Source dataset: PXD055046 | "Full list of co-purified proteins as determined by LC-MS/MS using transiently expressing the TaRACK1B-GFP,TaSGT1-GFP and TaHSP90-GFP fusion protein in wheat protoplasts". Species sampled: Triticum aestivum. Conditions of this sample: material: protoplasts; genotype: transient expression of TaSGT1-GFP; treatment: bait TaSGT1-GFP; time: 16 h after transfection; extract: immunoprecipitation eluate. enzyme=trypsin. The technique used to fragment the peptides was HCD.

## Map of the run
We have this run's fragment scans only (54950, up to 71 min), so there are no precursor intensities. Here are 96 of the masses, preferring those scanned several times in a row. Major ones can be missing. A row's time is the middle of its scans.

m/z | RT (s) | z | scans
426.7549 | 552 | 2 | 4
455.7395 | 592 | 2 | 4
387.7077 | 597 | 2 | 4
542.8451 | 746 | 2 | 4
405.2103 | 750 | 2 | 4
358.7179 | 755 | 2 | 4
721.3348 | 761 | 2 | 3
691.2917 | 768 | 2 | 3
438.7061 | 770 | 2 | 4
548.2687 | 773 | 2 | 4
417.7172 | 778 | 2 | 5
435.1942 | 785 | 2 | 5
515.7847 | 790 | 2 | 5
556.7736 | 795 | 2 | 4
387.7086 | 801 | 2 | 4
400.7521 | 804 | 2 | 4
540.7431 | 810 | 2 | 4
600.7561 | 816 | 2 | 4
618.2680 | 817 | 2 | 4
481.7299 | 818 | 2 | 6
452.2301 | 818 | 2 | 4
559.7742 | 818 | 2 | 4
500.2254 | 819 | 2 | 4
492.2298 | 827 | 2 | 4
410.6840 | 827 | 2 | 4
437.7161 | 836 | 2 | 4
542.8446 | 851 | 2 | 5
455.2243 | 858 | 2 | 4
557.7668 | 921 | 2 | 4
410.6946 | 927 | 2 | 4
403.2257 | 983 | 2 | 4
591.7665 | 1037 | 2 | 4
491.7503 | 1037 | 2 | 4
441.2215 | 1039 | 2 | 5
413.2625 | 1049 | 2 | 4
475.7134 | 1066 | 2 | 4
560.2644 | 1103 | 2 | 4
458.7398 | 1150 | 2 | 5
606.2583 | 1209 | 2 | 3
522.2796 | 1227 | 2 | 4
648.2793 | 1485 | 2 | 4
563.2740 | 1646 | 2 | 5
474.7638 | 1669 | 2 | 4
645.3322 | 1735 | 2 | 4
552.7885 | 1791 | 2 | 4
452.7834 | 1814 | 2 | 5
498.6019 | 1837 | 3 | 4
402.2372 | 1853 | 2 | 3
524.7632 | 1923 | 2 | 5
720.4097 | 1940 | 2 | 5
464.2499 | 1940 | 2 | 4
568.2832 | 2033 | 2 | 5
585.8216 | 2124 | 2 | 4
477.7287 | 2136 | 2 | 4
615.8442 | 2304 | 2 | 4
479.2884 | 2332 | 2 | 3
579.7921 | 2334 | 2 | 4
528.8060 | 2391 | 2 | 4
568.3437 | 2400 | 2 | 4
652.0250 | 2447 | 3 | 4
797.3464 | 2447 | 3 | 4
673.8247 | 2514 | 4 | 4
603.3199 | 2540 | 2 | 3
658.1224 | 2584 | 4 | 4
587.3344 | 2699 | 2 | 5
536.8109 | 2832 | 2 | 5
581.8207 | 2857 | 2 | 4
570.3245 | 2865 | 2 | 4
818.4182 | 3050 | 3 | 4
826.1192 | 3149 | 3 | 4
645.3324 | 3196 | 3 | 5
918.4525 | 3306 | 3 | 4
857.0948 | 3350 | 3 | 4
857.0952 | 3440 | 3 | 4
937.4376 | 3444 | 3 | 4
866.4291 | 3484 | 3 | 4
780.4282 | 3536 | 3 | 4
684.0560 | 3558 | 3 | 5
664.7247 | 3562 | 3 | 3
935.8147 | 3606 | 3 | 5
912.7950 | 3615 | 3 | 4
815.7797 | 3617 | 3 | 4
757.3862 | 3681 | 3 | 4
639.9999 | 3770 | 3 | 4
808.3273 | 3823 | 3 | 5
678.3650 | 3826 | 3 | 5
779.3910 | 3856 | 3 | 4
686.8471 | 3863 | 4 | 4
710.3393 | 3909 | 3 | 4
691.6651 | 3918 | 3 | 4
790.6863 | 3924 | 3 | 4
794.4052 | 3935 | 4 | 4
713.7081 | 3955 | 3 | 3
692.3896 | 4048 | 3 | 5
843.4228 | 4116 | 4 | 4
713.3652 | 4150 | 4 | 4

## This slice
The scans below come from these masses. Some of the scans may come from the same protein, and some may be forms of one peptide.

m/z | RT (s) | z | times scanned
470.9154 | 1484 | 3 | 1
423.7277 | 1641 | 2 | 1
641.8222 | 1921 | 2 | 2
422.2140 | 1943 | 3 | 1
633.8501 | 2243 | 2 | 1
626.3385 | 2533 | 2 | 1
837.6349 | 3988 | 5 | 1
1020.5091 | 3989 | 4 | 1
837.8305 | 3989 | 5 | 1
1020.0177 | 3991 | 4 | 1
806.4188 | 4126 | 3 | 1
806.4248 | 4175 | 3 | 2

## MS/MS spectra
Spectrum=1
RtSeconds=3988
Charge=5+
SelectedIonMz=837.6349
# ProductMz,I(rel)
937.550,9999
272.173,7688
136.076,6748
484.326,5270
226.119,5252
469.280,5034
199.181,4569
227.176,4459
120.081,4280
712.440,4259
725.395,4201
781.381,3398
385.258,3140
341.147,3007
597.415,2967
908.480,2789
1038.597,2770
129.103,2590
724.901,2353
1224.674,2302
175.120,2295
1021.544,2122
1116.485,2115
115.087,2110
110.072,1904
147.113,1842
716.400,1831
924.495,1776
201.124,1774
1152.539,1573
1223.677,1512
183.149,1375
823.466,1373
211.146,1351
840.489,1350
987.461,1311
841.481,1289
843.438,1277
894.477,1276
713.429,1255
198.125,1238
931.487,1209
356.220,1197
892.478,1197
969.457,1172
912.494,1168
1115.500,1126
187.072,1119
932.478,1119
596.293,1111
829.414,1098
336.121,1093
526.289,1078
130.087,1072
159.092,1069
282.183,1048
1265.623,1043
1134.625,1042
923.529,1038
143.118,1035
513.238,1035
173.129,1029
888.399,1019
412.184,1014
Best candidate: LLESTLTTAYDGLVAEAQHSYTVQGSPQGQTPQDIVIPR (highly likely)
From: a variant or close relative of VWFA domain-containing protein (CFC21_055729, A0A9R1GFT5)
Peaks accounted for: y1 (175.120) | y2 (272.173) | y3 (385.258) | y4 (484.326) | y5 (597.415) | y6 (712.440) | y7 (840.489) | y8 (937.550) | y8^2 (469.280) | y9 (1038.597) | y11 (1223.677) | y13^2 (724.901) | b2 (227.176) | b3 (356.220) | b12 (1265.623) | y7-17 (823.466) | b5-18 (526.289) | b8-18 (841.481) | b9-18 (912.494) | a2 (199.181) | internal TV-28 (173.129) | internal IP-28 (183.149) | internal PQ-28 (198.125) | internal TV (201.124) | internal IP (211.146) | internal PQ (226.119) | internal YDG (336.121) | internal PQD (341.147) | immonium H (110.072) | immonium Y (136.076)

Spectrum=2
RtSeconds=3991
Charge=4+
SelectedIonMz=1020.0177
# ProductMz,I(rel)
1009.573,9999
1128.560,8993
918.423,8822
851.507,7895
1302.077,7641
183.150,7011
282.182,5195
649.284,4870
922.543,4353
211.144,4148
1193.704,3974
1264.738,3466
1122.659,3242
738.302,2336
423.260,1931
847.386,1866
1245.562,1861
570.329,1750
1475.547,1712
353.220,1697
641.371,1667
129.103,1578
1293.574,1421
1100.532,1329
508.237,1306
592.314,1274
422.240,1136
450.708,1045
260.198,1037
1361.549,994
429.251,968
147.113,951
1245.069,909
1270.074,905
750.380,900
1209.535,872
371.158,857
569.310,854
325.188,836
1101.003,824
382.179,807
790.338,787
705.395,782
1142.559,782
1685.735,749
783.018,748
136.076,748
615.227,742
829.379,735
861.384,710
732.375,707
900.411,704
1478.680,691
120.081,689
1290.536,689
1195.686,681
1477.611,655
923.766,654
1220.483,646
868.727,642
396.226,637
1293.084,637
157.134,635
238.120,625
Best candidate: KFEEDPTAPLPSADEDAKEEM(ox)AANPLAAISAPIAFYIK (highly likely)
From: a variant or close relative of VWFA domain-containing protein (CFC21_055729, A0A9R1GFT5)
Peaks accounted for: y1 (147.113) | y2 (260.198) | y3 (423.260) | y4 (570.329) | y5 (641.371) | y7 (851.507) | y8 (922.543) | y9 (1009.573) | y10 (1122.659) | y11 (1193.704) | y12 (1264.738) | b5 (649.284) | b7 (847.386) | b8 (918.423) | b9^2 (508.237) | b10 (1128.560) | b21^3 (783.018) | b22^2 (1209.535) | b23^2 (1245.069) | b24^2 (1302.077) | y1-18 (129.103) | b7-18 (829.379) | b8-18 (900.411) | b8-18^2 (450.708) | b24-18^2 (1293.084) | b24-17^2 (1293.574) | internal PL-28 (183.150) | internal PL (211.144) | internal APL (282.182) | internal NPL (325.188) | internal PLAA (353.220) | internal PSAD (371.158) | internal AFY (382.179) | internal ANPL (396.226) | internal PIAF (429.251) | internal PIAFY (592.314) | internal PSADED (615.227) | internal PIAFYI (705.395) | immonium F (120.081) | immonium Y (136.076) | b23^2 13C (1245.562)

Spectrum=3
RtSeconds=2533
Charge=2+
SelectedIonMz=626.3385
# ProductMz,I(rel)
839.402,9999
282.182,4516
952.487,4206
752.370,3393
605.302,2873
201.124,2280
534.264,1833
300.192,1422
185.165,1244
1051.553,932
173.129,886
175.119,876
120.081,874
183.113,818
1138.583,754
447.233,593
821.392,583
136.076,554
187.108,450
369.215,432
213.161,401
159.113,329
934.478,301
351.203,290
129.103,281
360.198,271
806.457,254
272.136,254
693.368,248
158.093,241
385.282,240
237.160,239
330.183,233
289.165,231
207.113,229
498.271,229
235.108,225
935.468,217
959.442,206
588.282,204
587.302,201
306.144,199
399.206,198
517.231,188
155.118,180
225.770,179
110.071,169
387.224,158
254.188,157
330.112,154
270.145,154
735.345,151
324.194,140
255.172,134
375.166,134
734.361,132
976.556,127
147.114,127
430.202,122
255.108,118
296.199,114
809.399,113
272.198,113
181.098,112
Best candidate: LSVISFASSANR (almost certain)
From: a variant or close relative of VWFA domain-containing protein (CFC21_055729, A0A9R1GFT5)
Peaks accounted for: y1 (175.119) | y2 (289.165) | y3 (360.198) | y4 (447.233) | y5 (534.264) | y6 (605.302) | y7 (752.370) | y8 (839.402) | y9 (952.487) | y10 (1051.553) | y11 (1138.583) | b2 (201.124) | b3 (300.192) | y1-17 (158.093) | y2-17 (272.136) | y4-17 (430.202) | y7-18 (734.361) | y7-17 (735.345) | y8-18 (821.392) | y9-18 (934.478) | y9-17 (935.468) | b2-18 (183.113) | b3-18 (282.182) | a2 (173.129) | a3 (272.198) | internal SV-28 (159.113) | internal VI-28 (185.165) | internal SV (187.108) | internal SF-28 (207.113) | internal VI (213.161) | internal SF (235.108) | internal SFA (306.144) | internal SVIS (387.224) | immonium F (120.081)

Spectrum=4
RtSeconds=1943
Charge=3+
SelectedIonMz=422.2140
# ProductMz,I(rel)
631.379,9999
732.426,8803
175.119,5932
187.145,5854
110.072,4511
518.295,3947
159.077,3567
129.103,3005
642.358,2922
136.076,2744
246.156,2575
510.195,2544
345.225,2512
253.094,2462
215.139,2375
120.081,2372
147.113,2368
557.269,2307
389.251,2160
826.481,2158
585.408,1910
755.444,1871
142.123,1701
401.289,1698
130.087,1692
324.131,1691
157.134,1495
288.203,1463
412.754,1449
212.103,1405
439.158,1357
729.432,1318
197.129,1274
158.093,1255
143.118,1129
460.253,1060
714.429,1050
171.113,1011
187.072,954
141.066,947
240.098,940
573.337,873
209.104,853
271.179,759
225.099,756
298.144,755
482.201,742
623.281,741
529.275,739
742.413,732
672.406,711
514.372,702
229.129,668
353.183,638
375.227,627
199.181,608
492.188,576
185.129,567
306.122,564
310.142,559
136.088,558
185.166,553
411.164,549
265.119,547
Best candidate: DADHALLS(-h2o)DVAR (highly likely) / DADHALLSD(-h2o)VAR (less likely)
Positional isomers that this scan does not fully resolve.
From: a variant or close relative of VWFA domain-containing protein (CFC21_055729, A0A9R1GFT5)
Peaks accounted for (first sequence): y1 (175.119) | y2 (246.156) | y3 (345.225) | y4 (460.253) | y5 (529.275) | y6 (642.358) | y7 (755.444) | y8 (826.481) | b2 (187.072) | b4 (439.158) | b5 (510.195) | b6 (623.281) | y1-17 (158.093) | y2-17 (229.129) | b5-18 (492.188) | a2 (159.077) | a4 (411.164) | a5 (482.201) | internal ADH (324.131) | immonium H (110.072)

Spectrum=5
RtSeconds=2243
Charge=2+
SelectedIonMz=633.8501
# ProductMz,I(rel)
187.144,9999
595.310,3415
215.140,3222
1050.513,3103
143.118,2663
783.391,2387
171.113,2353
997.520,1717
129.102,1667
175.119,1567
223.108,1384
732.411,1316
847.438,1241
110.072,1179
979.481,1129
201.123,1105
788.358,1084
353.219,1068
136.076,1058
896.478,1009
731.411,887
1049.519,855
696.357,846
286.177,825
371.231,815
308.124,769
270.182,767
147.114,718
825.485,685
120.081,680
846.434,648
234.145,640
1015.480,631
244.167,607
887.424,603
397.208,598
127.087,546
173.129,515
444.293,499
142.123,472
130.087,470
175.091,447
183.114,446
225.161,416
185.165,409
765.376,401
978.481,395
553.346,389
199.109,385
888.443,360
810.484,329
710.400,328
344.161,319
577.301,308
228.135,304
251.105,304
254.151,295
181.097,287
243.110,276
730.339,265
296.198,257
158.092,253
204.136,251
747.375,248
Best candidate: GLVTISTPTYSK (almost certain)
From: a variant or close relative of VWFA domain-containing protein (CFC21_055729, A0A9R1GFT5)
Peaks accounted for: y1 (147.114) | y2 (234.145) | y3 (397.208) | y5 (595.310) | y6 (696.357) | y7 (783.391) | y8 (896.478) | y9 (997.520) | b2 (171.113) | b3 (270.182) | b4 (371.231) | y1-18 (129.102) | y1-17 (130.087) | y5-18 (577.301) | y7-18 (765.376) | b4-18 (353.219) | a2 (143.118) | immonium Y (136.076)

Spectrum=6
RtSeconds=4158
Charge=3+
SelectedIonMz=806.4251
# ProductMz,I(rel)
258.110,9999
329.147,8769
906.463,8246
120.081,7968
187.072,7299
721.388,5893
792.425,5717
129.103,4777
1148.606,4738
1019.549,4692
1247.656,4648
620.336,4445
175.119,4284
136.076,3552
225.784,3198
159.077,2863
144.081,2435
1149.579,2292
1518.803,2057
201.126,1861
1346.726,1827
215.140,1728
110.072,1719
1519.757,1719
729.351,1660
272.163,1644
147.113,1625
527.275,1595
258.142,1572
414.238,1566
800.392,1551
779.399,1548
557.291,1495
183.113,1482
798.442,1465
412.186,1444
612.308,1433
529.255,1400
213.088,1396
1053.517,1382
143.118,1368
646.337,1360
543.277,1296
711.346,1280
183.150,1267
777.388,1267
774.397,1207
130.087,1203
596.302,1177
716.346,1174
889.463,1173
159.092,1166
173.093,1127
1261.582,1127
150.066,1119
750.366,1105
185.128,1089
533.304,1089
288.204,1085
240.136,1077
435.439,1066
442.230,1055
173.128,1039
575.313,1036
Best candidate: DAAALTADAVTAVVELNATSSTAVR (almost certain)
From: a variant or close relative of VWFA domain-containing protein (CFC21_055729, A0A9R1GFT5)
Peaks accounted for: y1 (175.119) | y5 (533.304) | y6 (620.336) | y7 (721.388) | y8 (792.425) | y9 (906.463) | y10 (1019.549) | y11 (1148.606) | y12 (1247.656) | y13 (1346.726) | y15 (1518.803) | b2 (187.072) | b3 (258.110) | b4 (329.147) | b5 (442.230) | b6 (543.277) | b8 (729.351) | b9 (800.392) | y8-18 (774.397) | b7-18 (596.302) | b12-18 (1053.517) | a2 (159.077) | a5 (414.238) | internal TA (173.093) | internal AL (185.128) | internal LT (215.140) | internal AVT (272.163)

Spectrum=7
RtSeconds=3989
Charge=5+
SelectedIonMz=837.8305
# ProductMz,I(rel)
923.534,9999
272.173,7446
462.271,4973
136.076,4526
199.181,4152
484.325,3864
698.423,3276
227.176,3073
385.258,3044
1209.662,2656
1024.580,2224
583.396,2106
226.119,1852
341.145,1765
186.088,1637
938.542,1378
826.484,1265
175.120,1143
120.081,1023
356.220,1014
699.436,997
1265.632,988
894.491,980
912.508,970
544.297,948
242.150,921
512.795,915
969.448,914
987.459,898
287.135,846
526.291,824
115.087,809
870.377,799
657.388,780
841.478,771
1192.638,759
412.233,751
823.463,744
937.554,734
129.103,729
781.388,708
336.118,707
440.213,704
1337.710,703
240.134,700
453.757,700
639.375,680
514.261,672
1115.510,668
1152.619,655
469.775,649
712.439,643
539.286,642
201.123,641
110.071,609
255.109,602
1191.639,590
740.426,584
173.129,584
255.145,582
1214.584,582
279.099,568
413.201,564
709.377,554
Best candidate: LLESTLTTAYDGLVAEAQHSYTVQGSPQGQTPQDIVIPR at M+1 (more likely than not) / LLESTLTTAYDGLVAEAQHSYTVQGSPQGQTPQ(deam)DIVIPR (less likely)
Either deamidation, or the instrument picked a heavier isotope.
From: a variant or close relative of VWFA domain-containing protein (CFC21_055729, A0A9R1GFT5)
Peaks accounted for (first sequence): y1 (175.120) | y2 (272.173) | y3 (385.258) | y4 (484.325) | y6 (712.439) | y8 (937.554) | b2 (227.176) | b3 (356.220) | b5 (544.297) | b6 (657.388) | b12 (1265.632) | y2-17 (255.145) | y7-17 (823.463) | y7-17^2 (412.233) | b5-18 (526.291) | b6-18 (639.375) | b7-18 (740.426) | b8-18 (841.478) | b9-18 (912.508) | a2 (199.181) | internal TV-28 (173.129) | internal QG (186.088) | internal TV (201.123) | internal PQ (226.119) | internal YD (279.099) | internal GQT (287.135) | internal YDG (336.118) | internal PQD (341.145) | immonium H (110.071) | immonium Y (136.076)

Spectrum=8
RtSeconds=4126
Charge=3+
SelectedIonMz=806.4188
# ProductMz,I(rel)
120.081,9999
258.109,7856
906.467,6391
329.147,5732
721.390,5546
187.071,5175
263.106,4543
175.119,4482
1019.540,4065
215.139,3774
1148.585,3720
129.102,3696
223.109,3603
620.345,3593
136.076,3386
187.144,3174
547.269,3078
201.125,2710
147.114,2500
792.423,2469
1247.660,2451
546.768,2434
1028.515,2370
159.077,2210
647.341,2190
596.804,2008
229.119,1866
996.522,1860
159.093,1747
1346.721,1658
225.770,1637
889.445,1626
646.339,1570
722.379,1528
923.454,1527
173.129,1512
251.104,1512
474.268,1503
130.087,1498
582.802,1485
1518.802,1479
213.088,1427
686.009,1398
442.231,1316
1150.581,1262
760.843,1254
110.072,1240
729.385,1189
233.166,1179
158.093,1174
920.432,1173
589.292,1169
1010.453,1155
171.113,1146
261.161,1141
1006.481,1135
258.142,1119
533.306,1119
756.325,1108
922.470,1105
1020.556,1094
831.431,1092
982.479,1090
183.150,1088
Same precursor as scan 6. Recurring here: that scan's y7, y8, y9, y10, y11, y12, y13 and y15.
Best candidate: DAAALTADAVTAVVELNATSSTAVR (almost certain)
From: a variant or close relative of VWFA domain-containing protein (CFC21_055729, A0A9R1GFT5)
Peaks accounted for: y1 (175.119) | y5 (533.306) | y6 (620.345) | y7 (721.390) | y8 (792.423) | y9 (906.467) | y10 (1019.540) | y11 (1148.585) | y12 (1247.660) | y13 (1346.721) | y15 (1518.802) | b2 (187.071) | b3 (258.109) | b4 (329.147) | b5 (442.231) | y1-17 (158.093) | y9-17 (889.445) | b11-18 (982.479) | a2 (159.077) | internal AV (171.113) | internal VT-28 (173.129) | internal LT-28 (187.144) | internal VT (201.125) | internal LT (215.139) | internal VE (229.119)

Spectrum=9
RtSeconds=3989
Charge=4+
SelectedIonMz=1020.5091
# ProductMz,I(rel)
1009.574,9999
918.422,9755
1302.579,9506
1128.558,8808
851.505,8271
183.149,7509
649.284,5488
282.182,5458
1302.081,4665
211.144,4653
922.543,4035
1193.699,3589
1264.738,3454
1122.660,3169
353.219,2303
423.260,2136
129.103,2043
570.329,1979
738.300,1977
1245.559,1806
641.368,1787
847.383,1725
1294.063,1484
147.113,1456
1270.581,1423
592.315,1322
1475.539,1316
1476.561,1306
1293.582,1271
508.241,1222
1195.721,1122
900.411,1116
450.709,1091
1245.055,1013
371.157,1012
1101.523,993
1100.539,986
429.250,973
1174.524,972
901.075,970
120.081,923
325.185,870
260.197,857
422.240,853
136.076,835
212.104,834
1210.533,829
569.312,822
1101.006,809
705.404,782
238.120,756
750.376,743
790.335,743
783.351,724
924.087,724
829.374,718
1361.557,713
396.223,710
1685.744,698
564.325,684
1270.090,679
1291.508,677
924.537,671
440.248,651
Best candidate: KFEEDPTAPLPSADEDAKEEM(ox)AANPLAAISAPIAFYIK at M+2 (more likely than not)
From: a variant or close relative of VWFA domain-containing protein (CFC21_055729, A0A9R1GFT5), if the peptide is right
Peaks accounted for: y1 (147.113) | y2 (260.197) | y3 (423.260) | y4 (570.329) | y5 (641.368) | y7 (851.505) | y8 (922.543) | y9 (1009.574) | y10 (1122.660) | y11 (1193.699) | y12 (1264.738) | b5 (649.284) | b7 (847.383) | b8 (918.422) | b9^2 (508.241) | b10 (1128.558) | b23^2 (1245.055) | b24^2 (1302.081) | y1-18 (129.103) | b7-18 (829.374) | b8-18 (900.411) | b8-18^2 (450.709) | internal PL-28 (183.149) | internal PL (211.144) | internal NP (212.104) | internal APL (282.182) | internal NPL (325.185) | internal PLAA (353.219) | internal PSAD (371.157) | internal ANPL (396.223) | internal PIAF (429.250) | internal PIAFY (592.315) | immonium F (120.081) | immonium Y (136.076) | b23^2 13C (1245.559) | b24^2 13C (1302.579)

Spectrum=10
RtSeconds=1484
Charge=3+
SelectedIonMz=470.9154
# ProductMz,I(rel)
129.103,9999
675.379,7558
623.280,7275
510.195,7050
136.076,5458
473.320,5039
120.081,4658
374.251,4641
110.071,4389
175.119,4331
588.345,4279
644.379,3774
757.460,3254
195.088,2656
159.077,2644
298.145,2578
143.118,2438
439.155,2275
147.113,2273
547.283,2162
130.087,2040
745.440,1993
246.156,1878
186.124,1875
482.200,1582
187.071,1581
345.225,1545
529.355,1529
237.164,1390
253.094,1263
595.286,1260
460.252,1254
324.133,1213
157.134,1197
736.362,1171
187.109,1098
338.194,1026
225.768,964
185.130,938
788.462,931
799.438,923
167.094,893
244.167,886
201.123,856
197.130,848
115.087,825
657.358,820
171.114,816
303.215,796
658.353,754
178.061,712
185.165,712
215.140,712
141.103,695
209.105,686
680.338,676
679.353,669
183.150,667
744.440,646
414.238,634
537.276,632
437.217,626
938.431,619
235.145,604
Against scan 4, the neutral mass is about 146.10 Da heavier. Recurring here: that scan's b2, b4, b5 and b6. Shifted by that mass: that scan's y5 to 675.379 (y6 here), y6 to 788.462 (y7 here).
Best candidate: DADHALLSDVARK (almost certain)
From: a variant or close relative of VWFA domain-containing protein (CFC21_055729, A0A9R1GFT5)
Peaks accounted for: y1 (147.113) | y2 (303.215) | y3 (374.251) | y4 (473.320) | y4^2 (237.164) | y5 (588.345) | y6 (675.379) | y6^2 (338.194) | y7 (788.462) | b2 (187.071) | b4 (439.155) | b5 (510.195) | b6 (623.280) | b7 (736.362) | b9 (938.431) | y1-18 (129.103) | y1-17 (130.087) | y6-17 (658.353) | a2 (159.077) | a5 (482.200) | a6 (595.286) | internal VA-28 (143.118) | internal AL-28 (157.134) | internal VA (171.114) | internal AL (185.130) | internal LS (201.123) | internal HA (209.105) | internal DH (253.094) | internal ADH (324.133) | internal DHAL (437.217) | immonium H (110.071)

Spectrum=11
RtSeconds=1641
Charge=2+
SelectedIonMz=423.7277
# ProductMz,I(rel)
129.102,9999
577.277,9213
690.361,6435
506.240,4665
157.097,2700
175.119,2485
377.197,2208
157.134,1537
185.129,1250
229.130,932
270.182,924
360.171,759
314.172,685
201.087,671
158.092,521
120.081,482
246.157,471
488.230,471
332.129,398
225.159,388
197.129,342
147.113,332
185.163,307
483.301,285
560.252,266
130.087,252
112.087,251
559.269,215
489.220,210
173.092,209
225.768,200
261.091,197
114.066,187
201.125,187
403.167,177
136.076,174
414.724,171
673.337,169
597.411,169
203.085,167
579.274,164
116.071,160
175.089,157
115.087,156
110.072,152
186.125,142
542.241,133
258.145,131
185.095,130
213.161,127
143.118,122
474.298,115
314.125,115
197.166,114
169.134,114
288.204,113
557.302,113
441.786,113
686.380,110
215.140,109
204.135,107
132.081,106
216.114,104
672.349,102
Best candidate: GVLAEMAR (highly likely)
From: a variant or close relative of VWFA domain-containing protein (CFC21_055729, A0A9R1GFT5)
Peaks accounted for: y1 (175.119) | y2 (246.157) | y3 (377.197) | y4 (506.240) | y5 (577.277) | y6 (690.361) | b2 (157.097) | b3 (270.182) | y1-17 (158.092) | y2-17 (229.130) | y3-17 (360.171) | y4-18 (488.230) | y5-18 (559.269) | y5-17 (560.252) | y6-17 (673.337) | a2 (129.102) | parent-18^2 (414.724) | internal LA-28 (157.134) | internal AE-28 (173.092) | internal MA-28 (175.089) | internal LA (185.129) | internal VL-28 (185.163) | internal AE (201.087) | internal MA (203.085) | internal VL (213.161) | internal EM (261.091) | internal LAE (314.172) | internal AEM (332.129) | internal AEMA (403.167) | immonium R-17 (112.087)

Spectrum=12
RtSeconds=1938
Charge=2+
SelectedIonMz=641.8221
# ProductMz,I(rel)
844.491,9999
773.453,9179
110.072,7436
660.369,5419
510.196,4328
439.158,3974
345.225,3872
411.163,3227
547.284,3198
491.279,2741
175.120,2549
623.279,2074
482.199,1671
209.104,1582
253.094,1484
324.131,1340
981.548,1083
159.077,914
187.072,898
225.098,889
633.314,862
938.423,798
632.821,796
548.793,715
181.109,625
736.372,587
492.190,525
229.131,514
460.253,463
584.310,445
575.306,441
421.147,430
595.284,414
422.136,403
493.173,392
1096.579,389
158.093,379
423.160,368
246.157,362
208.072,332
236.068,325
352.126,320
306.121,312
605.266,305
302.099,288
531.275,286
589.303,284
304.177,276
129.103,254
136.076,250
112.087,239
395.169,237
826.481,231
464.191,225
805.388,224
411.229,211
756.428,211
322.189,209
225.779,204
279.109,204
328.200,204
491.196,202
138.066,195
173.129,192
Compared with scan 4, this peptide measures about 18.01 Da heavier. The peaks in common include that scan's b2, b4, b5, b6, y1, y2, y3 and y4. Moved by the same mass: that scan's y5 to 547.284, y6 to 660.369, y7 to 773.453, y8 to 844.491.
Best candidate: DADHALLSDVAR (almost certain)
From: a variant or close relative of VWFA domain-containing protein (CFC21_055729, A0A9R1GFT5)
Peaks accounted for: y1 (175.120) | y2 (246.157) | y3 (345.225) | y4 (460.253) | y5 (547.284) | y6 (660.369) | y7 (773.453) | y8 (844.491) | y9 (981.548) | y9^2 (491.279) | y10 (1096.579) | y10^2 (548.793) | y11^2 (584.310) | b2 (187.072) | b3 (302.099) | b4 (439.158) | b5 (510.196) | b6 (623.279) | b9 (938.423) | y1-17 (158.093) | y2-17 (229.131) | y3-17 (328.200) | y7-17 (756.428) | y8-18 (826.481) | y11-18^2 (575.306) | b4-18 (421.147) | b5-18 (492.190) | b6-18 (605.266) | b8-18 (805.388) | a2 (159.077) | a4 (411.163) | a5 (482.199) | a6 (595.284) | parent-18^2 (632.821) | parent-17^2 (633.314) | internal HA-28 (181.109) | internal HA (209.104) | internal DH-28 (225.098) | internal DH (253.094) | internal HAL (322.189) | internal ADH (324.131) | internal ADHA (395.169) | immonium H (110.072) | immonium R-17 (112.087)

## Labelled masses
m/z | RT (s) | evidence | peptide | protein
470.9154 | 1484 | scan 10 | DADHALLSDVARK | a variant or close relative of VWFA domain-containing protein (A0A9R1GFT5)
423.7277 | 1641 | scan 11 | GVLAEMAR | a variant or close relative of VWFA domain-containing protein (A0A9R1GFT5)
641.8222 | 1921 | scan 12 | DADHALLSDVAR | a variant or close relative of VWFA domain-containing protein (A0A9R1GFT5)
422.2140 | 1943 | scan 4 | DADHALLS(-h2o)DVAR (site uncertain) | a variant or close relative of VWFA domain-containing protein (A0A9R1GFT5)
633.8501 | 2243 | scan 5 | GLVTISTPTYSK | a variant or close relative of VWFA domain-containing protein (A0A9R1GFT5)
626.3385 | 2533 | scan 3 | LSVISFASSANR | a variant or close relative of VWFA domain-containing protein (A0A9R1GFT5)
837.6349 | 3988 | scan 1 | LLESTLTTAYDGLVAEAQHSYTVQGSPQGQTPQDIVIPR | a variant or close relative of VWFA domain-containing protein (A0A9R1GFT5)
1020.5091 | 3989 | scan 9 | KFEEDPTAPLPSADEDAKEEM(ox)AANPLAAISAPIAFYIK at M+2 (uncertain) | a variant or close relative of VWFA domain-containing protein (A0A9R1GFT5), if the peptide is right
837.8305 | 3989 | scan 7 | LLESTLTTAYDGLVAEAQHSYTVQGSPQGQTPQDIVIPR at M+1 (uncertain) | a variant or close relative of VWFA domain-containing protein (A0A9R1GFT5)
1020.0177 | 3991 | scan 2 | KFEEDPTAPLPSADEDAKEEM(ox)AANPLAAISAPIAFYIK | a variant or close relative of VWFA domain-containing protein (A0A9R1GFT5)
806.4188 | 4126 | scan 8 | DAAALTADAVTAVVELNATSSTAVR | a variant or close relative of VWFA domain-containing protein (A0A9R1GFT5)
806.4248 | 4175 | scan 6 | DAAALTADAVTAVVELNATSSTAVR | a variant or close relative of VWFA domain-containing protein (A0A9R1GFT5)

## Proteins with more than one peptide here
- Scans 1, 2, 3, 4, 5, 6, 7, 8, 10, 11 and 12: 8 peptides of VWFA domain-containing protein (CFC21_055729, A0A9R1GFT5) or of its close relatives. Scan 9 may belong here too.